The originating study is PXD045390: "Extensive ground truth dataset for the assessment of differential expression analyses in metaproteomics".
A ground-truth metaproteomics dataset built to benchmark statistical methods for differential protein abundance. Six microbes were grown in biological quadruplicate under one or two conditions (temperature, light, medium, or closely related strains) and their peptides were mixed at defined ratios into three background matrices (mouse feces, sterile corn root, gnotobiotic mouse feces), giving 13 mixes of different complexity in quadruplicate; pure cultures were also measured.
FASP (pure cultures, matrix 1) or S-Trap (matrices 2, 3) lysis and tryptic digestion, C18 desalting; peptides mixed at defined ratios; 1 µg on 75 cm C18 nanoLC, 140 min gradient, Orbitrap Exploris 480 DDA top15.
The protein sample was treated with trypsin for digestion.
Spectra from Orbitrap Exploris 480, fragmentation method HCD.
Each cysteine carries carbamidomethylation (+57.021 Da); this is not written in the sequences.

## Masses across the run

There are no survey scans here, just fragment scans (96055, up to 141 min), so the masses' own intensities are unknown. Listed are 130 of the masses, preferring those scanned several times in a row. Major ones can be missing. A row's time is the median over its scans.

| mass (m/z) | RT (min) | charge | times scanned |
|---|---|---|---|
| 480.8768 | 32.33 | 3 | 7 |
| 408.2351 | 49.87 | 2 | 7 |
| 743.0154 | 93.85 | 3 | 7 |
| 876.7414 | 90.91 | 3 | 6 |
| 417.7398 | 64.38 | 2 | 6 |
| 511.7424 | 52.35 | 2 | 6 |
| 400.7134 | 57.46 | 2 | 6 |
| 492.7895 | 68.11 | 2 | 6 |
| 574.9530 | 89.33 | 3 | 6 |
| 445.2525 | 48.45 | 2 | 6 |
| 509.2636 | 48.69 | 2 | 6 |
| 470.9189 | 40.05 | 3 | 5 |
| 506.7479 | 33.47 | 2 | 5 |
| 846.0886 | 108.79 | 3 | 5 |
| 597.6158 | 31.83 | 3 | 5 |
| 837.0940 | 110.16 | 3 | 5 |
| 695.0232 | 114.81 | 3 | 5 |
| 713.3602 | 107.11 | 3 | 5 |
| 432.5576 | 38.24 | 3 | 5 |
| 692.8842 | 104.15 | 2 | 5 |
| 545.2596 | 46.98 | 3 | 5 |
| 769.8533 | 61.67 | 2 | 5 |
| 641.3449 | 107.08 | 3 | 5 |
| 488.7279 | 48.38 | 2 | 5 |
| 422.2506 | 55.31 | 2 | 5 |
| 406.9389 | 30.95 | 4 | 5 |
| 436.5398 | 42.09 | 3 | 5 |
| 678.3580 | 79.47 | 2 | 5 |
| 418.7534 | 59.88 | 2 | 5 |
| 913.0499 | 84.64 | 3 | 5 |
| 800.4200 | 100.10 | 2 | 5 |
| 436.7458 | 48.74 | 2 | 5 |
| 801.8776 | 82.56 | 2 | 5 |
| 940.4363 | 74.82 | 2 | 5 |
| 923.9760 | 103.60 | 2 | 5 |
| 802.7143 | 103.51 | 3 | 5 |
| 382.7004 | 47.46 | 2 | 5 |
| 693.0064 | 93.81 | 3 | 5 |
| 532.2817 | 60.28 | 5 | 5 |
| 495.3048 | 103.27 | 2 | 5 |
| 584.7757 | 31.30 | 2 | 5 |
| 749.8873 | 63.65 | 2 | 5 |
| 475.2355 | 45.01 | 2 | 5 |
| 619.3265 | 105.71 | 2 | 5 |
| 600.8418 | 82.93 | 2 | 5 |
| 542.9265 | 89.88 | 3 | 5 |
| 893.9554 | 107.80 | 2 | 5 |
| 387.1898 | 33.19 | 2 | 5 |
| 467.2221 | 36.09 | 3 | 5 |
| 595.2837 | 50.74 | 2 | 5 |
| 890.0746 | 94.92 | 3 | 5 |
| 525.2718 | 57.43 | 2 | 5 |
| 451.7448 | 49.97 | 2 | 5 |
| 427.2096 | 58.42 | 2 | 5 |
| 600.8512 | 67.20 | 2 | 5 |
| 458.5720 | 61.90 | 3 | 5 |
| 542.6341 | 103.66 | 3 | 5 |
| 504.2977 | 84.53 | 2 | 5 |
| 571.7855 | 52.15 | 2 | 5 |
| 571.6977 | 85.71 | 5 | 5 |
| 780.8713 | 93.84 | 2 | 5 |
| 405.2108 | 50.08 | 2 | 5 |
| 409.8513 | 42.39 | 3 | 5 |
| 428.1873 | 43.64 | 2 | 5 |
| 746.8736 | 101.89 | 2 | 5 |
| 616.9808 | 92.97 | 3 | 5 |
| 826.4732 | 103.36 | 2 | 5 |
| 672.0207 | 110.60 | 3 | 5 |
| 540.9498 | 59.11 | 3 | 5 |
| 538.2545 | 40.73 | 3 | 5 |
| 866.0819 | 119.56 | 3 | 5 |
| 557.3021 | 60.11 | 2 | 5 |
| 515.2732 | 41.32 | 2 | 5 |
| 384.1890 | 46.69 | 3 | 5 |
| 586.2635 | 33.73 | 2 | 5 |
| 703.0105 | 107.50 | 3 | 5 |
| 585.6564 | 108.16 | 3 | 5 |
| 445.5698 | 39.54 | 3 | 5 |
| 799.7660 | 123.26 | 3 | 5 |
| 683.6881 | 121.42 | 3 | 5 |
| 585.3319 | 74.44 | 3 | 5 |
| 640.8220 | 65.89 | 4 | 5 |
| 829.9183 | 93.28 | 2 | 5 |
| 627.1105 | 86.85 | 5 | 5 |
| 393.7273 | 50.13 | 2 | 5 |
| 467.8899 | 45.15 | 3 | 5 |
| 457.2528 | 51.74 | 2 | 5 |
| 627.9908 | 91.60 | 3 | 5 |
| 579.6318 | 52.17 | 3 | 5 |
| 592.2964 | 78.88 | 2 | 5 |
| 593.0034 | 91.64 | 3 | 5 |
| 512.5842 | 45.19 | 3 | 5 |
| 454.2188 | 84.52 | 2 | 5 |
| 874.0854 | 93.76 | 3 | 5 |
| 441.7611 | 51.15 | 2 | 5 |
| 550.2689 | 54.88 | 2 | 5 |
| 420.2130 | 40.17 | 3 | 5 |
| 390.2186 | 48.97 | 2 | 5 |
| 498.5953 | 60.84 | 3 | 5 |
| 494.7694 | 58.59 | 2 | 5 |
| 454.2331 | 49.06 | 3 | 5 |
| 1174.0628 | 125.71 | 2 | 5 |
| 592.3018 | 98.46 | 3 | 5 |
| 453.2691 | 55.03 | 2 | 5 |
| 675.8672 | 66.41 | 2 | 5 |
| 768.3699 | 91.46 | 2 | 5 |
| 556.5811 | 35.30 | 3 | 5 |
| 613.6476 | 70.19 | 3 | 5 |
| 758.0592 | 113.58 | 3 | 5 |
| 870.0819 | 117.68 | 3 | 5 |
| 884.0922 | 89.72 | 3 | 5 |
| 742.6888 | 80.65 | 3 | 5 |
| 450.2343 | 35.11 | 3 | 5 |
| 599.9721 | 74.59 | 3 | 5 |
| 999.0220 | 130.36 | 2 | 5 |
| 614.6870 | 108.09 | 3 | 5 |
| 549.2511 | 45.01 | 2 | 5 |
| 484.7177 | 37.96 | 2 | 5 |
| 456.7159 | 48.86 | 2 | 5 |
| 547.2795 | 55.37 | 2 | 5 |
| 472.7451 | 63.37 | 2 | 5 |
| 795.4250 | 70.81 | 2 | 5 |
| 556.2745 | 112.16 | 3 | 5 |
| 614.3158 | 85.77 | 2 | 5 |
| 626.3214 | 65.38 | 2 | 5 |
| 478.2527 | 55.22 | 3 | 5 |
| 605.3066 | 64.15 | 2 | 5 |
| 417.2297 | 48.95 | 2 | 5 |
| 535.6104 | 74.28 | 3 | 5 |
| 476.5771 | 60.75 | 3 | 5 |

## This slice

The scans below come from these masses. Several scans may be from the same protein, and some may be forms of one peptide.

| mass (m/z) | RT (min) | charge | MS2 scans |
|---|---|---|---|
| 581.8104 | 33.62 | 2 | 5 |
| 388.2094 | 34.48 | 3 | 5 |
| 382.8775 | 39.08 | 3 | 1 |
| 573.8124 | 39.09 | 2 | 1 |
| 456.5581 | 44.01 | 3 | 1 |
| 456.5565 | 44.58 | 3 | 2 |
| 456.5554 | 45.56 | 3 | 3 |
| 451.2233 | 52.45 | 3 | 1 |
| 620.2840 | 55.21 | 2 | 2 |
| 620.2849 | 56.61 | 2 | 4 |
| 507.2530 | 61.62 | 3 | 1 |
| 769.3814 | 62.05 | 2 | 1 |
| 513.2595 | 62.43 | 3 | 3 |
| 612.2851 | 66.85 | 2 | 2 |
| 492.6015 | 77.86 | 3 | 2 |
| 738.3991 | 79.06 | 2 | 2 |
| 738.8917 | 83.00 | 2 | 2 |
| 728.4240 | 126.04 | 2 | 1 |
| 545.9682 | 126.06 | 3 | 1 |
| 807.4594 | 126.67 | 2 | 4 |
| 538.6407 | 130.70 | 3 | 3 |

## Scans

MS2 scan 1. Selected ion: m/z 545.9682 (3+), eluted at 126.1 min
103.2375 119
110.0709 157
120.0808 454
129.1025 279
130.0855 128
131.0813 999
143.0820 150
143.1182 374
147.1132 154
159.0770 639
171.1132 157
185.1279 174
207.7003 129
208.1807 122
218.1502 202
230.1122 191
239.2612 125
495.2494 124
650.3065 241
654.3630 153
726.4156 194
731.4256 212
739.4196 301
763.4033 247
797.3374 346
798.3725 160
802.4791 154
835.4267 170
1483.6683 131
Sequences that fit:
* SAAVDLAIAAAETVLAK + a sodium ion in place of a proton (+21.982 Da) (site open) (prob. 0.90)
Protein: ATP synthase subunit b 1 (atpF1, Q1MKS9, Rhizobium johnstonii)
Identified fragments: 129.1025 is y1-H2O | 130.0855 is y1-NH3 | 131.0813 is a2 | 143.0820 is internal-AA | 143.1182 is internal-AV-CO | 147.1132 is y1 | 159.0770 is b2 | 171.1132 is internal-AV | 185.1279 is internal-LA | 218.1502 is y2 | 230.1122 is b3 | 650.3065 is b7 | 654.3630 is y13++ | 731.4256 is y7 | 739.4196 is y15++ | 763.4033 is b8 | 802.4791 is y8

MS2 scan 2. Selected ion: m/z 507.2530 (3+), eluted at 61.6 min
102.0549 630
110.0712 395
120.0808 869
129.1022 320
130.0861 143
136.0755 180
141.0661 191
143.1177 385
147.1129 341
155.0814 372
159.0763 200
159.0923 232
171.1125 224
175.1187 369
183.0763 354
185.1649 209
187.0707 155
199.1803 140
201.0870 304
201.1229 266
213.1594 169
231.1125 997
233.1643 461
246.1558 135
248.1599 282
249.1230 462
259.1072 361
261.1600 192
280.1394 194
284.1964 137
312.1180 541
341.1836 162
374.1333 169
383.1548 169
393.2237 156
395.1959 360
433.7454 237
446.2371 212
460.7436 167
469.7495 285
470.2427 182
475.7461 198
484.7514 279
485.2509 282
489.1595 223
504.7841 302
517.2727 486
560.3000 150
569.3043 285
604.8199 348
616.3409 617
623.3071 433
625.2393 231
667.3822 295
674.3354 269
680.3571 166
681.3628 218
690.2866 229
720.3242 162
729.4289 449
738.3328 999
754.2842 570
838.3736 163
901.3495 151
Sequences that fit:
* EAE(-h2o)AEAAHIVAAAER (prob. 0.50)
* EAEAE(-h2o)AAHIVAAAER (prob. 0.35)
Positional isomers that this scan does not fully resolve.
Protein: ATP synthase subunit b 1 (atpF1, Q1MKS9, Rhizobium johnstonii)
Identified fragments under the best match: 102.0549 is a1 | 110.0712 is immonium H | 175.1187 is y1 | 183.0763 is b2-H2O | 201.0870 is b2 | 280.1394 is internal-AAH | 284.1964 is internal-IVA | 312.1180 is b3 | 383.1548 is b4 | 393.2237 is internal-AAHI | 433.7454 is y8++ | 446.2371 is y4 | 504.7841 is y10++ | 517.2727 is y5 | 560.3000 is y11-H2O++ | 569.3043 is y11++ | 604.8199 is y12++ | 616.3409 is y6 | 729.4289 is y7

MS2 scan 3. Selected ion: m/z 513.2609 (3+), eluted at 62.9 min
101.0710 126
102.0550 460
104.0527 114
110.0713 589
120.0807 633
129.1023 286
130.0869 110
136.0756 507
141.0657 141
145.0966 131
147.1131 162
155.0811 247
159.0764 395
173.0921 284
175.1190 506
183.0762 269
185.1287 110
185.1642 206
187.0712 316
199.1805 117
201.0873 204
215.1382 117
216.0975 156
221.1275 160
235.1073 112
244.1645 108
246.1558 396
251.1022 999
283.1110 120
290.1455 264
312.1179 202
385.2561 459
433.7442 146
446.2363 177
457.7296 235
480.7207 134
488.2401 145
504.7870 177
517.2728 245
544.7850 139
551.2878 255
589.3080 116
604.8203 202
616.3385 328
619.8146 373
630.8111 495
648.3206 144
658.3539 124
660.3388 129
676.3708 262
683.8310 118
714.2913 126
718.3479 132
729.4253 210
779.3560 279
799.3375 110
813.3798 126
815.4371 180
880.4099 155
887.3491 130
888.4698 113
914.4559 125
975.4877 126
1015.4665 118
Sequences that fit:
* EAEAEAAHIVAAAER (prob. 0.99)
Protein: ATP synthase subunit b 1 (atpF1, Q1MKS9, Rhizobium johnstonii)
Identified fragments: 102.0550 is a1 | 110.0713 is immonium H | 173.0921 is a2 | 175.1190 is y1 | 183.0762 is b2-H2O | 201.0873 is b2 | 312.1179 is b3-H2O | 433.7442 is y8++ | 446.2363 is y4 | 504.7870 is y10++ | 517.2728 is y5 | 604.8203 is y12++ | 616.3385 is y6 | 660.3388 is y13-H2O++ | 729.4253 is y7

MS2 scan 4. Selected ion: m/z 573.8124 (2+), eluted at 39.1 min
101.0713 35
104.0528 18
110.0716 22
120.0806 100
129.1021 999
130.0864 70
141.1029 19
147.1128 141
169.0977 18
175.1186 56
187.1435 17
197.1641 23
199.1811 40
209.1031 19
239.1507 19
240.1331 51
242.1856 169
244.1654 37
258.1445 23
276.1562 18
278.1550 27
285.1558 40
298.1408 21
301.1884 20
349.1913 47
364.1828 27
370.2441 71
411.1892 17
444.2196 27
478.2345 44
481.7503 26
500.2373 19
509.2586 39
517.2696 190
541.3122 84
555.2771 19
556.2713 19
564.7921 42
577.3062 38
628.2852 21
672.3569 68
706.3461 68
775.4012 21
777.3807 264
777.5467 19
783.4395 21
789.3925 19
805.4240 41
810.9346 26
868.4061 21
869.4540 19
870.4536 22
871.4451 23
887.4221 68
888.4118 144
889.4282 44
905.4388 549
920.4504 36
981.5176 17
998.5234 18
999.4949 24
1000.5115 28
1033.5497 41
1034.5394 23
Sequences that fit:
* IKQAEVEAMK (prob. 0.99)
Protein: ATP synthase subunit b 1 (atpF1, Q1MKS9, Rhizobium johnstonii)
Identified fragments: 101.0713 is immonium Q | 104.0528 is immonium M | 129.1021 is y1-H2O | 130.0864 is y1-NH3 | 147.1128 is y1 | 242.1856 is b2 | 278.1550 is y2 | 349.1913 is y3 | 370.2441 is b3 | 444.2196 is y8-H2O++ | 478.2345 is y4 | 517.2696 is y9++ | 577.3062 is y5 | 706.3461 is y6 | 777.3807 is y7 | 887.4221 is y8-H2O | 888.4118 is y8-NH3 | 905.4388 is y8 | 1000.5115 is b9 | 1033.5497 is y9

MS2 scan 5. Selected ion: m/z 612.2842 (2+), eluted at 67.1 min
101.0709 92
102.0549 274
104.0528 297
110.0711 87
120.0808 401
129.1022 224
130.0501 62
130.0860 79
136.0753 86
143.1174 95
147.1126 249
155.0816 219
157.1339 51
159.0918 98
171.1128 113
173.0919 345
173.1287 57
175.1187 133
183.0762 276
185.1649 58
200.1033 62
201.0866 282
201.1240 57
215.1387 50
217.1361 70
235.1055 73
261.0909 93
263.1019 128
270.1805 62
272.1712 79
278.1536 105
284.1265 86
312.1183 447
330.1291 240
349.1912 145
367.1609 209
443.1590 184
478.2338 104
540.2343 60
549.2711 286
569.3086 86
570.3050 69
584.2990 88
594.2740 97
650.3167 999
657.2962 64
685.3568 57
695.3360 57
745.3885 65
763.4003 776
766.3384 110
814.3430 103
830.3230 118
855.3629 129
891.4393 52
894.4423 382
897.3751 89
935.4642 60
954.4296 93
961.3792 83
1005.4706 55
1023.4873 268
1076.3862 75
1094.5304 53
Sequences that fit:
* EAEMLTAEAMK (prob. 0.99)
Protein: ATP synthase subunit b 1 (atpF1, Q1MKS9, Rhizobium johnstonii)
Identified fragments: 102.0549 is a1 | 104.0528 is immonium M | 129.1022 is y1-H2O | 130.0860 is y1-NH3 | 147.1126 is y1 | 173.0919 is a2 | 183.0762 is b2-H2O | 201.0866 is b2 | 215.1387 is internal-LT | 261.0909 is internal-EM | 278.1536 is y2 | 312.1183 is b3-H2O | 330.1291 is b3 | 349.1912 is y3 | 443.1590 is b4-H2O | 478.2338 is y4 | 549.2711 is y5 | 650.3167 is y6 | 657.2962 is b6-H2O | 745.3885 is y7-H2O | 763.4003 is y7 | 894.4423 is y8 | 1005.4706 is y9-H2O | 1023.4873 is y9 | 1094.5304 is y10

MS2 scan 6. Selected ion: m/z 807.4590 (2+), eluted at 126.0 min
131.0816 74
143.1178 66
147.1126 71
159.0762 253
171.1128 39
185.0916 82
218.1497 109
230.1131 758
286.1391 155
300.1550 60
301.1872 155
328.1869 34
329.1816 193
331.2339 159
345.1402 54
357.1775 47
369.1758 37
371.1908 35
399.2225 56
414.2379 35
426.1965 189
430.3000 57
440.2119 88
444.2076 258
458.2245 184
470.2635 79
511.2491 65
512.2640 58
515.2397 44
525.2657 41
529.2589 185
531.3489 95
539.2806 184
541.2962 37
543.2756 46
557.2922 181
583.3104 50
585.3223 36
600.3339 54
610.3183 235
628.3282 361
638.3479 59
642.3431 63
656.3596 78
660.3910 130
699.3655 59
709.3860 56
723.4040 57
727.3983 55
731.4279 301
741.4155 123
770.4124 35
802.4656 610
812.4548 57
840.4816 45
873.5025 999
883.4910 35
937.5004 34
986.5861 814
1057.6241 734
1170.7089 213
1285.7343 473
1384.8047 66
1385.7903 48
Compared with scan 1, the neutral mass is about 21.98 Da lighter. The peaks in common include that scan's b2, b3, y1, y2, y7 and y8. Shifted by that mass: scan 1's b7 to 628.3282, b8 to 741.4155.
Sequences that fit:
* SAAVDLAIAAAETVLAK (prob. 0.99)
Protein: ATP synthase subunit b 1 (atpF1, Q1MKS9, Rhizobium johnstonii)
Identified fragments: 131.0816 is a2 | 143.1178 is internal-AV-CO | 147.1126 is y1 | 159.0762 is b2 | 171.1128 is internal-AV | 218.1497 is y2 | 230.1131 is b3 | 286.1391 is internal-AVD | 300.1550 is internal-DLA | 301.1872 is a4 | 328.1869 is internal-VDL | 329.1816 is b4 | 331.2339 is y3 | 357.1775 is internal-AAVD | 399.2225 is internal-AVDL | 426.1965 is b5-H2O | 430.3000 is y4 | 444.2076 is b5 | 531.3489 is y5 | 539.2806 is b6-H2O | 557.2922 is b6 | 600.3339 is a7 | 610.3183 is b7-H2O | 628.3282 is b7 | 660.3910 is y6 | 723.4040 is b8-H2O | 731.4279 is y7 | 741.4155 is b8 | 802.4656 is y8 | 812.4548 is b9 | 873.5025 is y9 | 883.4910 is b10 | 986.5861 is y10 | 1057.6241 is y11 | 1170.7089 is y12 | 1285.7343 is y13 | 1384.8047 is y14

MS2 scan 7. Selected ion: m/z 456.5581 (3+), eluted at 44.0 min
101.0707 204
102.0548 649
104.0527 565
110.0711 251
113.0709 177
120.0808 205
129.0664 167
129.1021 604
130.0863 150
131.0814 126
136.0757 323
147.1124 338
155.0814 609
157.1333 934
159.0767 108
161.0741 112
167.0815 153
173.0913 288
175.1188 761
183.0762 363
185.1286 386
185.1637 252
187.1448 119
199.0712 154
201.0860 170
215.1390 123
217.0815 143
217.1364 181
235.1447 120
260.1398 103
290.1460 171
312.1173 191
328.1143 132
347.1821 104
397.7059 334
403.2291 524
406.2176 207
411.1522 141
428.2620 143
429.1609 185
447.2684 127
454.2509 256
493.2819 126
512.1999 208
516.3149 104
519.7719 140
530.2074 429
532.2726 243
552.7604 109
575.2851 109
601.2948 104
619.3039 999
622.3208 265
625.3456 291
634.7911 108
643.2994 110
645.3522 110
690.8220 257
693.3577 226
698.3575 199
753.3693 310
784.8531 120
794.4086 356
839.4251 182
Compared with scan 5, this peptide measures about 144.10 Da heavier. Recurring here: that scan's b2 and y1. Moved by the same mass: scan 5's y3 to 493.2819 (y4 here), y4 to 622.3208 (y5 here), y5 to 693.3577 (y6 here), y6 to 794.4086 (y7 here).
Sequences that fit:
* EAEMLTAEAM(ox)KK (prob. 0.99)
Protein: ATP synthase subunit b 1 (atpF1, Q1MKS9, Rhizobium johnstonii)
Identified fragments: 102.0548 is a1 | 104.0527 is immonium M | 129.1021 is y1-H2O | 130.0863 is y1-NH3 | 147.1124 is y1 | 173.0913 is a2 | 183.0762 is b2-H2O | 201.0860 is b2 | 312.1173 is b3-H2O | 347.1821 is y6++ | 397.7059 is y7++ | 454.2509 is y8++ | 493.2819 is y4 | 519.7719 is y9++ | 575.2851 is y10-H2O++ | 622.3208 is y5 | 693.3577 is y6 | 794.4086 is y7

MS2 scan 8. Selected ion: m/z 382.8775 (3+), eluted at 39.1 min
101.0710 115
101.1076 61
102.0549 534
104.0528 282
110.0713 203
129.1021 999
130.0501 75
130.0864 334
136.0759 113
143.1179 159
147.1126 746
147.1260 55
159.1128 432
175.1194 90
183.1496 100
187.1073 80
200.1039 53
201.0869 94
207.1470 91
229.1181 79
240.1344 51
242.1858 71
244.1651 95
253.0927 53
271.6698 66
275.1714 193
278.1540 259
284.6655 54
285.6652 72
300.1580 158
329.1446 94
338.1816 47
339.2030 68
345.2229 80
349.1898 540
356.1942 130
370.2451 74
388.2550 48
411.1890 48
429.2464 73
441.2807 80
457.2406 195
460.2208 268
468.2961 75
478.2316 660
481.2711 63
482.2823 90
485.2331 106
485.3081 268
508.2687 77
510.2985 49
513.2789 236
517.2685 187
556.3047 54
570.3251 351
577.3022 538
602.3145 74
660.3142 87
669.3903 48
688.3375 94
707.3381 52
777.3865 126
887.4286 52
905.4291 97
Same neutral mass as scan 4, at another charge and at about the same time. Recurring here: scan 4's y1, y2, y3, y4, y5, y7, y8 and y9++.
Sequences that fit:
* IKQAEVEAMK (prob. 0.99)
Protein: ATP synthase subunit b 1 (atpF1, Q1MKS9, Rhizobium johnstonii)
Identified fragments: 101.0710 is immonium Q | 101.1076 is immonium K | 102.0549 is immonium E | 104.0528 is immonium M | 129.1021 is y1-H2O | 130.0864 is y1-NH3 | 147.1126 is y1 | 200.1039 is internal-QA | 201.0869 is internal-AE | 229.1181 is internal-EV | 242.1858 is b2 | 278.1540 is y2 | 285.6652 is b5++ | 329.1446 is internal-QAE | 349.1898 is y3 | 370.2451 is b3 | 441.2807 is b4 | 457.2406 is internal-KQAE | 460.2208 is y4-H2O | 478.2316 is y4 | 508.2687 is y9-H2O++ | 517.2685 is y9++ | 570.3251 is b5 | 577.3022 is y5 | 669.3903 is b6 | 688.3375 is y6-H2O | 777.3865 is y7 | 887.4286 is y8-H2O | 905.4291 is y8
Likely interfering peptide: VREQM(ox)PIGAK (3+, m/z 382.21): 275.1714 is y3 | 388.2550 is y4 | 485.3081 is y5 | 513.2789 is b4 | 660.3142 is b5

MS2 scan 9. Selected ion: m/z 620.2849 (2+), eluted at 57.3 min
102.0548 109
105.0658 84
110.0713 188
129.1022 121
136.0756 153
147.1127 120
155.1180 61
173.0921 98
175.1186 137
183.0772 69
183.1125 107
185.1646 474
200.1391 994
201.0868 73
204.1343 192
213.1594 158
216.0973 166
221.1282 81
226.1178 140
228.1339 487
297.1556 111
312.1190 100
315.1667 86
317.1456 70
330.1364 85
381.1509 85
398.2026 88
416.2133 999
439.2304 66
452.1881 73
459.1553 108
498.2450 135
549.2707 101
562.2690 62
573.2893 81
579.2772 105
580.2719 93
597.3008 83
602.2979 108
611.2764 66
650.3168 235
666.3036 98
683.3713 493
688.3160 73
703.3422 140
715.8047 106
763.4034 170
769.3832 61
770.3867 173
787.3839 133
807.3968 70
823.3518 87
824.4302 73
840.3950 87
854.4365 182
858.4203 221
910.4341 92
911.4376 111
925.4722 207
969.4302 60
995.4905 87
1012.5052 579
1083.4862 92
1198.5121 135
Compared with scan 5, this peptide measures about 16.00 Da heavier. Recurring here: that scan's b2, y1, y5, y6 and y7. Shifted by that mass: scan 5's y8 to 910.4341.
Sequences that fit:
* EAEM(ox)LTAEAMK (prob. 0.90)
Protein: ATP synthase subunit b 1 (atpF1, Q1MKS9, Rhizobium johnstonii)
Identified fragments: 102.0548 is a1 | 129.1022 is y1-H2O | 147.1127 is y1 | 173.0921 is a2 | 183.0772 is b2-H2O | 201.0868 is b2 | 312.1190 is b3-H2O | 317.1456 is y6-NH3++ | 459.1553 is b4-H2O | 549.2707 is y5 | 611.2764 is precursor-H2O++ | 650.3168 is y6 | 763.4034 is y7 | 910.4341 is y8
Likely interfering peptide: VLSQTMDGDAHTYTYR (3+, m/z 619.95): 175.1186 is y1 | 213.1594 is b2 | 439.2304 is y3 | 703.3422 is y5 | 840.3950 is y6 | 911.4376 is y7 | 1083.4862 is y9 | 1198.5121 is y10

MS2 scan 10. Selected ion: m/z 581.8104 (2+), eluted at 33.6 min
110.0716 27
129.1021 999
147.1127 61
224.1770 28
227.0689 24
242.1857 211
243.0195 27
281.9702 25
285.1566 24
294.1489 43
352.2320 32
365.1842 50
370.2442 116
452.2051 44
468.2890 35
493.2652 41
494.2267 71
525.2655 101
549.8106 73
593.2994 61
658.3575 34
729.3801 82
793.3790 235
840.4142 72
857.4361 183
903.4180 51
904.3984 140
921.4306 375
Against scan 8, the neutral mass is about 16.00 Da heavier. Recurring here: scan 8's b2, b3 and y1. Shifted by that mass: that scan's y2 to 294.1489, y3 to 365.1842, y4 to 494.2267, y5 to 593.2994, y7 to 793.3790.
Sequences that fit:
* IKQAEVEAM(ox)K (prob. 0.99)
Protein: ATP synthase subunit b 1 (atpF1, Q1MKS9, Rhizobium johnstonii)
Identified fragments: 129.1021 is y1-H2O | 147.1127 is y1 | 224.1770 is b2-H2O | 242.1857 is b2 | 294.1489 is y2 | 352.2320 is b3-H2O | 365.1842 is y3 | 370.2442 is b3 | 493.2652 is y9-CH4SO++ | 494.2267 is y4 | 525.2655 is y9++ | 549.8106 is precursor-CH4SO++ | 593.2994 is y5 | 729.3801 is y7-CH4SO | 793.3790 is y7 | 857.4361 is y8-CH4SO | 903.4180 is y8-H2O | 904.3984 is y8-NH3 | 921.4306 is y8

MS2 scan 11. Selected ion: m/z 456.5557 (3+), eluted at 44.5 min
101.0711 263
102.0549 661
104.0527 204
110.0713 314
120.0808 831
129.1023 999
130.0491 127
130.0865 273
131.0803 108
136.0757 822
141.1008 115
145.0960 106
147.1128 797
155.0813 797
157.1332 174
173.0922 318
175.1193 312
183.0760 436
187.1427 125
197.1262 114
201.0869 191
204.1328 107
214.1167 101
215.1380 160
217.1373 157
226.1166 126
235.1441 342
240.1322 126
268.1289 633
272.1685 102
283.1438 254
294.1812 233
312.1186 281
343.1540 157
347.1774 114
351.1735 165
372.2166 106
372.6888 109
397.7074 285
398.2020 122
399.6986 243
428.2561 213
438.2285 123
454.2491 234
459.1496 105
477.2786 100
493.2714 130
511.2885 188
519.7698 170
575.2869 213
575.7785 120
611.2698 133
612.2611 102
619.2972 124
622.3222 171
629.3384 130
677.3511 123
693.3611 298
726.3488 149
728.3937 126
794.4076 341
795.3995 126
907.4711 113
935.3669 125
Same precursor as scan 7 and at about the same time. Recurring here: scan 7's b2, y1, y5, y6, y7, y7++, y8++ and y9++.
Sequences that fit:
* EAEMLTAEAM(ox)KK (prob. 0.99)
Protein: ATP synthase subunit b 1 (atpF1, Q1MKS9, Rhizobium johnstonii)
Identified fragments: 102.0549 is a1 | 104.0527 is immonium M | 129.1023 is y1-H2O | 130.0865 is y1-NH3 | 147.1128 is y1 | 173.0922 is a2 | 183.0760 is b2-H2O | 201.0869 is b2 | 312.1186 is b3-H2O | 347.1774 is internal-AM(ox)K | 397.7074 is y7++ | 454.2491 is y8++ | 519.7698 is y9++ | 575.2869 is y10-H2O++ | 575.7785 is y10-NH3++ | 622.3222 is y5 | 693.3611 is y6 | 794.4076 is y7

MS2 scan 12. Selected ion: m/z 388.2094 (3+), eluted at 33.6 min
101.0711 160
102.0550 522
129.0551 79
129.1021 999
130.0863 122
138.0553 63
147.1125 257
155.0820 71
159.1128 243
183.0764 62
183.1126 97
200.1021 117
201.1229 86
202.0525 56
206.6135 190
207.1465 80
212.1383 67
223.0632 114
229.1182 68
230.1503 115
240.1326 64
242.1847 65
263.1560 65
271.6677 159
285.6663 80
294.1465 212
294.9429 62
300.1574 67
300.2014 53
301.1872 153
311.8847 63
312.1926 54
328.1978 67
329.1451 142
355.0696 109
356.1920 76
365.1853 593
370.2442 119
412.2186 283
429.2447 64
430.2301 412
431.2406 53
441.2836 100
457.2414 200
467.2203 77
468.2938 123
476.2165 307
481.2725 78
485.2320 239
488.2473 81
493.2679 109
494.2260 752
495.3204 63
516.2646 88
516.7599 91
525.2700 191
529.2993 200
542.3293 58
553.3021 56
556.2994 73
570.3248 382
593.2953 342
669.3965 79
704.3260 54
Same neutral mass as scan 10, at another charge and at about the same time. The peaks in common include that scan's b2, b3, y1, y2, y3, y4, y5 and y9++.
Sequences that fit:
* IKQAEVEAM(ox)K (prob. 0.99)
Protein: ATP synthase subunit b 1 (atpF1, Q1MKS9, Rhizobium johnstonii)
Identified fragments: 101.0711 is immonium Q | 102.0550 is immonium E | 129.1021 is y1-H2O | 130.0863 is y1-NH3 | 147.1125 is y1 | 212.1383 is b4-H2O++ | 230.1503 is y2-CH4SO | 242.1847 is b2 | 285.6663 is b5++ | 294.1465 is y2 | 300.1574 is internal-AEV | 301.1872 is y3-CH4SO | 328.1978 is internal-KQA | 329.1451 is internal-QAE | 365.1853 is y3 | 370.2442 is b3 | 430.2301 is y4-CH4SO | 441.2836 is b4 | 457.2414 is internal-KQAE | 476.2165 is y4-H2O | 493.2679 is y9-CH4SO++ | 494.2260 is y4 | 516.2646 is y9-H2O++ | 516.7599 is y9-NH3++ | 525.2700 is y9++ | 529.2993 is y5-CH4SO | 542.3293 is a5 | 553.3021 is b5-NH3 | 570.3248 is b5 | 593.2953 is y5 | 669.3965 is b6 | 704.3260 is y6-H2O

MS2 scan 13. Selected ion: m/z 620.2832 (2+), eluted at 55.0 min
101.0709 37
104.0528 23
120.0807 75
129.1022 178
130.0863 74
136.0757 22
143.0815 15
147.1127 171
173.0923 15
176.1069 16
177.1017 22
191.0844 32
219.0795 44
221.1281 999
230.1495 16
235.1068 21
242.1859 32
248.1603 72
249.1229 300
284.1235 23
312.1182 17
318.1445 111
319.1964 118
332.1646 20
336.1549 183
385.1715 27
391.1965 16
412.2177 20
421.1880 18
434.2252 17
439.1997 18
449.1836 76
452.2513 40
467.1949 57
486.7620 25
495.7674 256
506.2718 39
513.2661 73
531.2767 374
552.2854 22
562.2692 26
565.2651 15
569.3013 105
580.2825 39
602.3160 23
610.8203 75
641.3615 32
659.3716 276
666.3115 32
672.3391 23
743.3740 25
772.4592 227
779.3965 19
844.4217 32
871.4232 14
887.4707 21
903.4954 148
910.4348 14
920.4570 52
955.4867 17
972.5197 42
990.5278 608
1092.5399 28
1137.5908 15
Relative to scan 5, the neutral mass is about 16.00 Da heavier. Recurring here: that scan's y1. Moved by the same mass: that scan's y5 to 565.2651, y6 to 666.3115, y7 to 779.3965, y8 to 910.4348.
Sequences that fit:
* EAEMLTAEAM(ox)K (prob. 0.90)
Protein: ATP synthase subunit b 1 (atpF1, Q1MKS9, Rhizobium johnstonii)
Identified fragments: 104.0528 is immonium M | 129.1022 is y1-H2O | 130.0863 is y1-NH3 | 147.1127 is y1 | 173.0923 is a2 | 230.1495 is y2-CH4SO | 312.1182 is b3-H2O | 565.2651 is y5 | 602.3160 is y6-CH4SO | 666.3115 is y6 | 779.3965 is y7 | 910.4348 is y8
Likely interfering peptide: TFSMIKPDATK (2+, m/z 619.83): 248.1603 is y2 | 249.1229 is b2 | 319.1964 is y3 | 336.1549 is b3 | 434.2252 is y4 | 467.1949 is b4 | 531.2767 is y5 | 580.2825 is b5 | 659.3716 is y6 | 772.4592 is y7 | 903.4954 is y8 | 920.4570 is b8 | 990.5278 is y9 | 1092.5399 is b10 | 1137.5908 is y10

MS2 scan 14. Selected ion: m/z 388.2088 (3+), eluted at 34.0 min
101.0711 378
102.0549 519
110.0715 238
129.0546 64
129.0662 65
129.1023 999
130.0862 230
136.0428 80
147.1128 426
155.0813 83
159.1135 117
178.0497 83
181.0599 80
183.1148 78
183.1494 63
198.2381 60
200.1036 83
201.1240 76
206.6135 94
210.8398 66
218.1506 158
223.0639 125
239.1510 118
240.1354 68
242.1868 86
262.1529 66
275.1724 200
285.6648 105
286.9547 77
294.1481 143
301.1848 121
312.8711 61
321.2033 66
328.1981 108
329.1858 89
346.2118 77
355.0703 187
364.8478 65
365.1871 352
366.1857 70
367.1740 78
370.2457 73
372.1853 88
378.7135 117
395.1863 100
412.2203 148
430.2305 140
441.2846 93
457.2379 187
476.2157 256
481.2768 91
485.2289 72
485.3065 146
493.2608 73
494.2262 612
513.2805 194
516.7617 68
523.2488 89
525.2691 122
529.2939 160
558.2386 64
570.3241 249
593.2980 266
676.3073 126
Same neutral mass as scan 10, in a different charge state and at about the same time. Shared peaks include scan 10's b2, b3, y1, y2, y3, y4, y5 and y9++.
Sequences that fit:
* IKQAEVEAM(ox)K (prob. 0.99)
Protein: ATP synthase subunit b 1 (atpF1, Q1MKS9, Rhizobium johnstonii)
Identified fragments: 101.0711 is immonium Q | 102.0549 is immonium E | 129.1023 is y1-H2O | 130.0862 is y1-NH3 | 147.1128 is y1 | 242.1868 is b2 | 285.6648 is b5++ | 294.1481 is y2 | 301.1848 is y3-CH4SO | 328.1981 is internal-KQA | 365.1871 is y3 | 370.2457 is b3 | 430.2305 is y4-CH4SO | 441.2846 is b4 | 457.2379 is internal-KQAE | 476.2157 is y4-H2O | 494.2262 is y4 | 516.7617 is y9-NH3++ | 525.2691 is y9++ | 570.3241 is b5 | 593.2980 is y5

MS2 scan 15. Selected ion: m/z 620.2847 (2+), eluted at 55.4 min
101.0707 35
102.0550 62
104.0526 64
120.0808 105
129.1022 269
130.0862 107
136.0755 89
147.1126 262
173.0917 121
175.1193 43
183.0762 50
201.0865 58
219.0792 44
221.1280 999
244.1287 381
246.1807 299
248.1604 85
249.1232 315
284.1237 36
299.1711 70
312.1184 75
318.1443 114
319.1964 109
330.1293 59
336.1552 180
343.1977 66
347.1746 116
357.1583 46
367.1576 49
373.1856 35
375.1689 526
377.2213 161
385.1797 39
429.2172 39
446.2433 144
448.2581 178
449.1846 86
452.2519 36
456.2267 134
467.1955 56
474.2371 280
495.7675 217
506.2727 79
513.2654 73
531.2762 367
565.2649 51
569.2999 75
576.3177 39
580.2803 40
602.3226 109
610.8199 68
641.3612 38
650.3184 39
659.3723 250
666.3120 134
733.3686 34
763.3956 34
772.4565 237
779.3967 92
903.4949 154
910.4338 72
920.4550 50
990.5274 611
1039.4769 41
The same precursor as scan 9, but 2 min earlier. A modification may sit on another residue here, which would move the fragments between the two sites. Shared peaks include scan 9's b2, y1 and y8.
Sequences that fit:
* EAEMLTAEAM(ox)K (prob. 0.90)
Protein: ATP synthase subunit b 1 (atpF1, Q1MKS9, Rhizobium johnstonii)
Identified fragments: 102.0550 is a1 | 104.0526 is immonium M | 129.1022 is y1-H2O | 130.0862 is y1-NH3 | 147.1126 is y1 | 173.0917 is a2 | 183.0762 is b2-H2O | 201.0865 is b2 | 312.1184 is b3-H2O | 330.1293 is b3 | 347.1746 is y3-H2O | 565.2649 is y5 | 666.3120 is y6 | 779.3967 is y7 | 910.4338 is y8 | 1039.4769 is y9
Likely interfering peptide: TFSMIKPDATK (2+, m/z 619.83): 248.1604 is y2 | 249.1232 is b2 | 319.1964 is y3 | 336.1552 is b3 | 467.1955 is b4 | 531.2762 is y5 | 580.2803 is b5 | 659.3723 is y6 | 772.4565 is y7 | 903.4949 is y8 | 920.4550 is b8 | 990.5274 is y9

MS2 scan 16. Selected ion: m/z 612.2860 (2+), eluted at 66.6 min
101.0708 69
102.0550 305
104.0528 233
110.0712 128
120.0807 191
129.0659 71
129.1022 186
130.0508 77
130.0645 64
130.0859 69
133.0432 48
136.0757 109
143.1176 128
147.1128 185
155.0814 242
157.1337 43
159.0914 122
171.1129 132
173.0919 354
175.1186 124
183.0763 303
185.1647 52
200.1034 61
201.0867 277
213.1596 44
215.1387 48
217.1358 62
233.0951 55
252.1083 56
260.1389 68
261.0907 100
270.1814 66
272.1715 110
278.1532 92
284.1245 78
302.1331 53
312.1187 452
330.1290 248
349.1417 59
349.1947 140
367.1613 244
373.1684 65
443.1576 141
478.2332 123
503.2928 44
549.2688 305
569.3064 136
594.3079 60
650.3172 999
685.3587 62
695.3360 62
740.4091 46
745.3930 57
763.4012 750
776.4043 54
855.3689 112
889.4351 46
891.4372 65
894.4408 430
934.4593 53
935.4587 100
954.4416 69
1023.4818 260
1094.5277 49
Same precursor as scan 5 and at about the same time. Shared peaks include scan 5's y2, y4, y5, y6, y7, y8, y9 and y10.
Sequences that fit:
* EAEMLTAEAMK (prob. 0.99)
Protein: ATP synthase subunit b 1 (atpF1, Q1MKS9, Rhizobium johnstonii)
Identified fragments: 102.0550 is a1 | 104.0528 is immonium M | 129.1022 is y1-H2O | 130.0859 is y1-NH3 | 147.1128 is y1 | 173.0919 is a2 | 183.0763 is b2-H2O | 201.0867 is b2 | 215.1387 is internal-LT | 233.0951 is internal-EM-CO | 261.0907 is internal-EM | 278.1532 is y2 | 302.1331 is a3 | 312.1187 is b3-H2O | 330.1290 is b3 | 373.1684 is internal-TAEA | 443.1576 is b4-H2O | 478.2332 is y4 | 549.2688 is y5 | 650.3172 is y6 | 745.3930 is y7-H2O | 763.4012 is y7 | 894.4408 is y8 | 1023.4818 is y9 | 1094.5277 is y10

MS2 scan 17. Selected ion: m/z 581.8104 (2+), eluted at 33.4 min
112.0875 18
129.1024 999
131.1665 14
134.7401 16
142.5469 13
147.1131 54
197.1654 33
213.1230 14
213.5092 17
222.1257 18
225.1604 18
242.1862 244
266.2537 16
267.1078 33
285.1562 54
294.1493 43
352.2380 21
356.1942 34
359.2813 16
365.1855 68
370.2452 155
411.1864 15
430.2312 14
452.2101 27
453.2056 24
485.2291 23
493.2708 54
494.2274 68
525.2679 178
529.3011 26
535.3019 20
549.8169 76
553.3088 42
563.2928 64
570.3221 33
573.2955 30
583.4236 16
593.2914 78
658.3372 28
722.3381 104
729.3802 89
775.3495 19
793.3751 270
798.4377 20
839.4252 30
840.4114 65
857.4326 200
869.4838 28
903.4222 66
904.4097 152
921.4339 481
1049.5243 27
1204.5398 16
Same precursor as scan 10 and at about the same time. Shared peaks include that scan's y1, y2, y3, y4, y5, y7, y8 and y9++.
Sequences that fit:
* IKQAEVEAM(ox)K (prob. 0.99)
Protein: ATP synthase subunit b 1 (atpF1, Q1MKS9, Rhizobium johnstonii)
Identified fragments: 129.1024 is y1-H2O | 147.1131 is y1 | 225.1604 is b2-NH3 | 242.1862 is b2 | 294.1493 is y2 | 352.2380 is b3-H2O | 365.1855 is y3 | 370.2452 is b3 | 430.2312 is y4-CH4SO | 452.2101 is y8-H2O++ | 493.2708 is y9-CH4SO++ | 494.2274 is y4 | 525.2679 is y9++ | 529.3011 is y5-CH4SO | 570.3221 is b5 | 573.2955 is precursor-NH3++ | 593.2914 is y5 | 658.3372 is y6-CH4SO | 722.3381 is y6 | 729.3802 is y7-CH4SO | 793.3751 is y7 | 798.4377 is b7 | 857.4326 is y8-CH4SO | 903.4222 is y8-H2O | 904.4097 is y8-NH3 | 921.4339 is y8 | 1049.5243 is y9

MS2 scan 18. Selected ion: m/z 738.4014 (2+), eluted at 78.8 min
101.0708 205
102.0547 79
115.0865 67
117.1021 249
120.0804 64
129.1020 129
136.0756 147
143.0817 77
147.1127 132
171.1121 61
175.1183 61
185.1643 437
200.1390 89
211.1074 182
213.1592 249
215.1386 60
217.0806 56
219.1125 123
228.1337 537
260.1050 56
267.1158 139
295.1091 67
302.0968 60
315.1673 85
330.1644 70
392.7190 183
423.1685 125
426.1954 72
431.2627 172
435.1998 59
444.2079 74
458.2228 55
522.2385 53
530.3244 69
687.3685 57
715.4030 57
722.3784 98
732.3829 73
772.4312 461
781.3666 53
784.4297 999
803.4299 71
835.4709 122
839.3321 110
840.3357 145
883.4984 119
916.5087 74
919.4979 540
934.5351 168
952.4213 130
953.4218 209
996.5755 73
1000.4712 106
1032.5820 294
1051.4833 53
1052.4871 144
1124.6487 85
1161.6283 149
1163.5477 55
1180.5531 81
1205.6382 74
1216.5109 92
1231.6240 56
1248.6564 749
Sequences that fit:
* VQSELFGNAVGQVK (prob. 0.90)
Protein: ATP synthase subunit b 1 (atpF1, Q1MKS9, Rhizobium johnstonii)
Identified fragments: 101.0708 is immonium Q | 102.0547 is immonium E | 120.0804 is immonium F | 129.1020 is y1-H2O | 147.1127 is y1 | 200.1390 is a2 | 211.1074 is b2-NH3 | 228.1337 is b2 | 315.1673 is b3 | 330.1644 is internal-SEL | 426.1954 is b4-H2O | 431.2627 is y4 | 444.2079 is b4 | 458.2228 is internal-QSEL | 530.3244 is y5 | 715.4030 is y7 | 772.4312 is y8 | 919.4979 is y9 | 1032.5820 is y10 | 1161.6283 is y11 | 1231.6240 is y12-NH3 | 1248.6564 is y12
Likely interfering peptide: YMQVLSDAMCQK (2+, m/z 737.33): 295.1091 is b2 | 423.1685 is b3 | 435.1998 is y3 | 522.2385 is b4 | 839.3321 is y7 | 952.4213 is y8 | 1051.4833 is y9

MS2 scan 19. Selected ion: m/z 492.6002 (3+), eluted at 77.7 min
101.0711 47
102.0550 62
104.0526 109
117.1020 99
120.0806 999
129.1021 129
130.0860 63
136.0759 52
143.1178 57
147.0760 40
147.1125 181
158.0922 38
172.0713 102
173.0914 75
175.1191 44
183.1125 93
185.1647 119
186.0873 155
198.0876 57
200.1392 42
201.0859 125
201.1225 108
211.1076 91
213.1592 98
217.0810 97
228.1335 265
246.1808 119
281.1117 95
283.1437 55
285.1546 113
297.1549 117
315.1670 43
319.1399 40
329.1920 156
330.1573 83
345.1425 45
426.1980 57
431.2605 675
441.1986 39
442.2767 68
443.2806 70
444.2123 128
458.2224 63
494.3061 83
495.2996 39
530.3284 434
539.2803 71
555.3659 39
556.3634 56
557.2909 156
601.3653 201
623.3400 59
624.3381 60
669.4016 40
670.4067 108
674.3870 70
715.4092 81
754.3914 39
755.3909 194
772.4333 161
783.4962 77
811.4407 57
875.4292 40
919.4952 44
Same neutral mass as scan 18, in a different charge state. The peaks in common include scan 18's b3, b4, y1, y4, y5, y7, y8 and y9.
Sequences that fit:
* VQSELFGNAVGQVK (prob. 0.99)
Protein: ATP synthase subunit b 1 (atpF1, Q1MKS9, Rhizobium johnstonii)
Identified fragments: 101.0711 is immonium Q | 102.0550 is immonium E | 120.0806 is immonium F | 129.1021 is y1-H2O | 130.0860 is y1-NH3 | 147.1125 is y1 | 158.0922 is internal-NA-CO | 172.0713 is internal-GN | 186.0873 is internal-NA | 200.1392 is a2 | 211.1076 is b2-NH3 | 217.0810 is internal-SE | 228.1335 is b2 | 246.1808 is y2 | 285.1546 is internal-NAV | 297.1549 is b3-H2O | 315.1670 is b3 | 319.1399 is internal-FGN | 345.1425 is internal-QSE | 426.1980 is b4-H2O | 431.2605 is y4 | 444.2123 is b4 | 458.2224 is internal-QSEL | 530.3284 is y5 | 539.2803 is b5-H2O | 557.2909 is b5 | 601.3653 is y6 | 715.4092 is y7 | 772.4333 is y8 | 875.4292 is b8 | 919.4952 is y9

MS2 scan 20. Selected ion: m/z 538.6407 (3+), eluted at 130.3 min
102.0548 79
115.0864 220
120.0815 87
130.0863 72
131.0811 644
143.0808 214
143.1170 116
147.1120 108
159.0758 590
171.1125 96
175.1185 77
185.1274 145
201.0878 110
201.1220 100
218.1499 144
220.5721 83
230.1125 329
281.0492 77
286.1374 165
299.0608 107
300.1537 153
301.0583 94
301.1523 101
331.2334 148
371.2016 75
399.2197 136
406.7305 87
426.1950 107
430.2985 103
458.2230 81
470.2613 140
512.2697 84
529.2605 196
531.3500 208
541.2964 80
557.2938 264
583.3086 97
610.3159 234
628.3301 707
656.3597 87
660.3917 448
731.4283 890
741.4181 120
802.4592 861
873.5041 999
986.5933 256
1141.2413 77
Same neutral mass as scan 6, in a different charge state, but 4 min later. The peaks in common include scan 6's y3, y4, y5, y6, y7, y8, y9 and y10.
Sequences that fit:
* SAAVDLAIAAAETVLAK (prob. 0.99)
Protein: ATP synthase subunit b 1 (atpF1, Q1MKS9, Rhizobium johnstonii)
Identified fragments: 102.0548 is immonium E | 115.0864 is internal-AA-CO | 130.0863 is y1-NH3 | 131.0811 is a2 | 143.0808 is internal-AA | 143.1170 is internal-AV-CO | 147.1120 is y1 | 159.0758 is b2 | 171.1125 is internal-AV | 185.1274 is internal-LA | 201.0878 is internal-AE | 201.1220 is y2-NH3 | 218.1499 is y2 | 230.1125 is b3 | 286.1374 is internal-AVD | 300.1537 is internal-DLA | 331.2334 is y3 | 426.1950 is b5-H2O | 430.2985 is y4 | 531.3500 is y5 | 557.2938 is b6 | 610.3159 is b7-H2O | 628.3301 is b7 | 660.3917 is y6 | 731.4283 is y7 | 741.4181 is b8 | 802.4592 is y8 | 873.5041 is y9 | 986.5933 is y10

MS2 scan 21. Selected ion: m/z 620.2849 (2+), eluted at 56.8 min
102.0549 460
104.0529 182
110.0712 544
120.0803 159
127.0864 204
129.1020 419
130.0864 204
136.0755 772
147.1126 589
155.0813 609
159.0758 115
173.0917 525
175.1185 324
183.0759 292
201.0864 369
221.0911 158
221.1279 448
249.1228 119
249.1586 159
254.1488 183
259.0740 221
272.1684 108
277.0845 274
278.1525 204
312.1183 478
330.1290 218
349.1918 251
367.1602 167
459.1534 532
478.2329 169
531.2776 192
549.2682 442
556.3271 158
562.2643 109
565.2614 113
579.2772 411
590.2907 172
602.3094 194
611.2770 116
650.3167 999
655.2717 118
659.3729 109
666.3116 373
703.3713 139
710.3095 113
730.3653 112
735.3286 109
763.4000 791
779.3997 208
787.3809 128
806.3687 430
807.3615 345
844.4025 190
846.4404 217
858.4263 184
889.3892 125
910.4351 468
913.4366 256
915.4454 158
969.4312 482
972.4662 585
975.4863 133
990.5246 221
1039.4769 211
The same precursor as scan 9 and at about the same time. Shared peaks include that scan's b2, y1, y5, y6, y7 and y8.
Sequences that fit:
* EAEM(ox)LTAEAMK (prob. 0.99)
Protein: ATP synthase subunit b 1 (atpF1, Q1MKS9, Rhizobium johnstonii)
Identified fragments: 102.0549 is a1 | 104.0529 is immonium M | 129.1020 is y1-H2O | 130.0864 is y1-NH3 | 147.1126 is y1 | 173.0917 is a2 | 183.0759 is b2-H2O | 201.0864 is b2 | 259.0740 is internal-EM(ox)-H2O | 277.0845 is internal-EM(ox) | 278.1525 is y2 | 312.1183 is b3-H2O | 330.1290 is b3 | 349.1918 is y3 | 459.1534 is b4-H2O | 478.2329 is y4 | 549.2682 is y5 | 611.2770 is precursor-H2O++ | 650.3167 is y6 | 763.4000 is y7 | 846.4404 is y8-CH4SO | 910.4351 is y8 | 1039.4769 is y9

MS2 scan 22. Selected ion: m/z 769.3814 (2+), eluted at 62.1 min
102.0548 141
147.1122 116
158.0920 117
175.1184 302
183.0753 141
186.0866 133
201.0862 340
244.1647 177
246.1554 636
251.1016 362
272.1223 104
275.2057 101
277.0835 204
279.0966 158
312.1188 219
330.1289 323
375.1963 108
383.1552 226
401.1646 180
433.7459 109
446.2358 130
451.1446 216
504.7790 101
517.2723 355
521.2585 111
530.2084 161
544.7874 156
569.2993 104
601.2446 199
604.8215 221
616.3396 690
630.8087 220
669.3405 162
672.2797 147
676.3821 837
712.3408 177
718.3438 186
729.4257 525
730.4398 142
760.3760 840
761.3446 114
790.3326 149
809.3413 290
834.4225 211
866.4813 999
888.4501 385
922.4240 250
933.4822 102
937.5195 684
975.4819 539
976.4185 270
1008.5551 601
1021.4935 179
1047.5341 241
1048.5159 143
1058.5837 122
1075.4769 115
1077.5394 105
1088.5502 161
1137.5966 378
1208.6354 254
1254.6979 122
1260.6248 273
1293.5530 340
Same neutral mass as scan 3, in a different charge state. Shared peaks include scan 3's y1, y4, y5, y6, y7, y8++, y10++ and y12++.
Sequences that fit:
* EAEAEAAHIVAAAER (prob. 0.99)
Protein: ATP synthase subunit b 1 (atpF1, Q1MKS9, Rhizobium johnstonii)
Identified fragments: 102.0548 is a1 | 158.0920 is y1-NH3 | 175.1184 is y1 | 183.0753 is b2-H2O | 201.0862 is b2 | 272.1223 is internal-AEA | 312.1188 is b3-H2O | 330.1289 is b3 | 375.1963 is y3 | 383.1552 is b4-H2O | 401.1646 is b4 | 433.7459 is y8++ | 446.2358 is y4 | 504.7790 is y10++ | 517.2723 is y5 | 530.2084 is b5 | 569.2993 is y11++ | 601.2446 is b6 | 604.8215 is y12++ | 616.3396 is y6 | 669.3405 is y13++ | 672.2797 is b7 | 729.4257 is y7 | 760.3760 is precursor-H2O++ | 809.3413 is b8 | 866.4813 is y8 | 922.4240 is b9 | 937.5195 is y9 | 1008.5551 is y10 | 1021.4935 is b10 | 1137.5966 is y11 | 1208.6354 is y12
Likely interfering peptide: DYGDLSGLNKDDAR (2+, m/z 769.85): 246.1554 is y2 | 279.0966 is b2 | 451.1446 is b4 | 718.3438 is y6 | 888.4501 is y8 | 975.4819 is y9 | 1293.5530 is b12

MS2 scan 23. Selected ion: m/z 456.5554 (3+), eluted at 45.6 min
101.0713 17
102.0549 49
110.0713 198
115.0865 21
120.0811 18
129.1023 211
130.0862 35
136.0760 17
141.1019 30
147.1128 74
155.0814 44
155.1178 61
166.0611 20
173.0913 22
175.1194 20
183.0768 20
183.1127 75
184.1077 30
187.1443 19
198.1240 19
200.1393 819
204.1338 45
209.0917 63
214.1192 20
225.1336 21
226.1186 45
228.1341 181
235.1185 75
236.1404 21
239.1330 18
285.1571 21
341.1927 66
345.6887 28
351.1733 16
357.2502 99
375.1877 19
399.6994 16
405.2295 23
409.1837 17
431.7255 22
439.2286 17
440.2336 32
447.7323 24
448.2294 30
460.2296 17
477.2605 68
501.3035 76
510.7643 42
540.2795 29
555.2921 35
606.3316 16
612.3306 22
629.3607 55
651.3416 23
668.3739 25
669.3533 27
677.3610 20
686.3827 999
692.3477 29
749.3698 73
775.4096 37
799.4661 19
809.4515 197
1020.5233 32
Compared with scan 21, this peptide measures about 128.09 Da heavier. Recurring here: scan 21's y1. Moved by the same mass: scan 21's y4 to 606.3316 (y5 here), y5 to 677.3610 (y6 here).
Sequences that fit:
* EAEM(ox)LTAEAMKK (prob. 0.90)
Protein: ATP synthase subunit b 1 (atpF1, Q1MKS9, Rhizobium johnstonii)
Identified fragments: 102.0549 is a1 | 129.1023 is y1-H2O | 130.0862 is y1-NH3 | 147.1128 is y1 | 173.0913 is a2 | 183.0768 is b2-H2O | 510.7643 is y9-H2O++ | 606.3316 is y5 | 677.3610 is y6 | 1020.5233 is y9-H2O
Likely interfering peptide: NIGQGSPLK (2+, m/z 457.26): 228.1341 is b2 | 285.1571 is b3 | 357.2502 is y3 | 501.3035 is y5 | 629.3607 is y6 | 686.3827 is y7 | 799.4661 is y8

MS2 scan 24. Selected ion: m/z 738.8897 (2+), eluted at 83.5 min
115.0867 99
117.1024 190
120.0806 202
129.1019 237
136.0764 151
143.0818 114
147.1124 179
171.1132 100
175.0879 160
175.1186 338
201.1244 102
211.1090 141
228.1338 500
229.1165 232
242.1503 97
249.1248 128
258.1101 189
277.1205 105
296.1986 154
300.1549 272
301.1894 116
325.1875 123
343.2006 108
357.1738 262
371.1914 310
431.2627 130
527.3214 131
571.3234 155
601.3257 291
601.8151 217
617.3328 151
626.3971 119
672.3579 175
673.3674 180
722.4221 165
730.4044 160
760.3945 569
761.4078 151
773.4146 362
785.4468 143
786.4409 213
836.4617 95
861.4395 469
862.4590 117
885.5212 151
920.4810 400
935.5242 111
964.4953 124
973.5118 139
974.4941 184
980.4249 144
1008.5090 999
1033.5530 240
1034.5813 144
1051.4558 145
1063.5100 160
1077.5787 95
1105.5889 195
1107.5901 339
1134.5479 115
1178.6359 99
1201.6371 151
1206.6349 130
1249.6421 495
Against scan 18, this peptide measures about 0.98 Da heavier. The peaks in common include that scan's b2, y1 and y4. Shifted by that mass: scan 18's y8 to 773.4146, y9 to 920.4810, y12 to 1249.6421.
Sequences that fit:
* VQSELFGN(deam)AVGQVK (prob. 0.85)
Protein: ATP synthase subunit b 1 (atpF1, Q1MKS9, Rhizobium johnstonii)
Identified fragments: 120.0806 is immonium F | 129.1019 is y1-H2O | 147.1124 is y1 | 211.1090 is b2-NH3 | 228.1338 is b2 | 431.2627 is y4 | 773.4146 is y8 | 920.4810 is y9 | 1249.6421 is y12

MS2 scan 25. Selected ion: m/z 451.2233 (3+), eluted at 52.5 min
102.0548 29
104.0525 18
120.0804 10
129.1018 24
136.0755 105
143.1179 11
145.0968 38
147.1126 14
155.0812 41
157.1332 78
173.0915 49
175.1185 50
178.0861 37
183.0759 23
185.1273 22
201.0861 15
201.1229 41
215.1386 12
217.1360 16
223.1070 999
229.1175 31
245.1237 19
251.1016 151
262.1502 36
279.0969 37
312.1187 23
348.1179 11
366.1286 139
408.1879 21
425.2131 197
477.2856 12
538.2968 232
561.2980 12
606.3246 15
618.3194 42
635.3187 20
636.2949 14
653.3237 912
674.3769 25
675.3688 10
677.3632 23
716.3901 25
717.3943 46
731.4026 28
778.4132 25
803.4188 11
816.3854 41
Against scan 23, this peptide measures about 16.00 Da lighter. Recurring here: that scan's y1, y5 and y6.
Sequences that fit:
* EAEMLTAEAMKK (prob. 0.90)
Protein: ATP synthase subunit b 1 (atpF1, Q1MKS9, Rhizobium johnstonii)
Identified fragments: 102.0548 is a1 | 104.0525 is immonium M | 129.1018 is y1-H2O | 147.1126 is y1 | 173.0915 is a2 | 183.0759 is b2-H2O | 201.0861 is b2 | 312.1187 is b3-H2O | 477.2856 is y4 | 606.3246 is y5 | 677.3632 is y6 | 778.4132 is y7

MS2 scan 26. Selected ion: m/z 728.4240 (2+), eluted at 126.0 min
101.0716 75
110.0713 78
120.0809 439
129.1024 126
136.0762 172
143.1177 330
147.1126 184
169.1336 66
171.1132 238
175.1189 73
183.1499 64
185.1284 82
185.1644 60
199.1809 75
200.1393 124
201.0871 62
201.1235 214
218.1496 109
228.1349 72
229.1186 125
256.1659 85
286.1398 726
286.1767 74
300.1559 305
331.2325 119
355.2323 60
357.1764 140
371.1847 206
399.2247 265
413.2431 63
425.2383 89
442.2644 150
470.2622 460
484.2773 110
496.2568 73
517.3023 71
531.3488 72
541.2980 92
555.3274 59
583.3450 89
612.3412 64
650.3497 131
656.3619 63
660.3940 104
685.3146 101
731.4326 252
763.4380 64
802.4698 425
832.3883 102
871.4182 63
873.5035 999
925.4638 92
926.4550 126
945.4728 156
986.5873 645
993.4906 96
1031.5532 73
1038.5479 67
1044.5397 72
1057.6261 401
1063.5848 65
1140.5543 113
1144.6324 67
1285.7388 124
Against scan 20, the neutral mass is about 158.07 Da lighter. The peaks in common include scan 20's y2, y3, y5, y6, y7, y8, y9 and y10. Moved by the same mass: scan 20's b6 to 399.2247 (b4 here), b7 to 470.2622 (b5 here), b8 to 583.3450 (b6 here).
Sequences that fit:
* AVDLAIAAAETVLAK (prob. 0.99)
Protein: ATP synthase subunit b 1 (atpF1, Q1MKS9, Rhizobium johnstonii)
Identified fragments: 129.1024 is y1-H2O | 143.1177 is a2 | 147.1126 is y1 | 171.1132 is b2 | 185.1284 is internal-LA | 200.1393 is y2-H2O | 201.0871 is internal-AE | 201.1235 is y2-NH3 | 218.1496 is y2 | 229.1186 is internal-DL | 256.1659 is internal-AIA | 286.1398 is b3 | 300.1559 is internal-DLA | 331.2325 is y3 | 399.2247 is b4 | 413.2431 is internal-DLAI | 442.2644 is a5 | 470.2622 is b5 | 531.3488 is y5 | 583.3450 is b6 | 660.3940 is y6 | 731.4326 is y7 | 802.4698 is y8 | 873.5035 is y9 | 986.5873 is y10 | 1057.6261 is y11 | 1285.7388 is y13

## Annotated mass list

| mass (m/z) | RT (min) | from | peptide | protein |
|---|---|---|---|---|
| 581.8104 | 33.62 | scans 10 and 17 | IKQAEVEAM(ox)K | atpF1 |
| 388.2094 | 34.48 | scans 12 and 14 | IKQAEVEAM(ox)K | atpF1 |
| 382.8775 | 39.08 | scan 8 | IKQAEVEAMK | atpF1 |
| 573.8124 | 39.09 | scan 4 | IKQAEVEAMK | atpF1 |
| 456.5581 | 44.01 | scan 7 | EAEMLTAEAM(ox)KK | atpF1 |
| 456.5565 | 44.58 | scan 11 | EAEMLTAEAM(ox)KK | atpF1 |
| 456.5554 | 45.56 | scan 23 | EAEM(ox)LTAEAMKK | atpF1 |
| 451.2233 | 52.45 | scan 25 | EAEMLTAEAMKK | atpF1 |
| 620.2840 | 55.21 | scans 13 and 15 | EAEMLTAEAM(ox)K | atpF1 |
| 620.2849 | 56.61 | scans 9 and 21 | EAEM(ox)LTAEAMK | atpF1 |
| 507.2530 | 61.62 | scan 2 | EAE(-h2o)AEAAHIVAAAER (site uncertain) | atpF1 |
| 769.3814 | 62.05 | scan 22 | EAEAEAAHIVAAAER | atpF1 |
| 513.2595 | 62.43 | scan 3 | EAEAEAAHIVAAAER | atpF1 |
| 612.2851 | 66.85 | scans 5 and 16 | EAEMLTAEAMK | atpF1 |
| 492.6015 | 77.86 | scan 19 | VQSELFGNAVGQVK | atpF1 |
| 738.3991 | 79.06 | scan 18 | VQSELFGNAVGQVK | atpF1 |
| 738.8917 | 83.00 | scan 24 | VQSELFGN(deam)AVGQVK | atpF1 |
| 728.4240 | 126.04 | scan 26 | AVDLAIAAAETVLAK | atpF1 |
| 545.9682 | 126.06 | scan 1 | SAAVDLAIAAAETVLAK + a sodium ion in place of a proton (+21.982 Da) (site open) | atpF1 |
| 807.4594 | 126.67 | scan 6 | SAAVDLAIAAAETVLAK | atpF1 |
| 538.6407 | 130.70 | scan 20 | SAAVDLAIAAAETVLAK | atpF1 |

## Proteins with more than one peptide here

- Scans 1, 2, 3, 4, 5, 6, 7, 8, 9, 10, 11, 12, 13, 14, 15, 16, 17, 18, 19, 20, 21, 22, 23, 24, 25 and 26: 7 peptides of ATP synthase subunit b 1 (atpF1, Q1MKS9, Rhizobium johnstonii). These scans cover residues 68-94, 110-119, 123-139 and 145-158 of its 162 residues.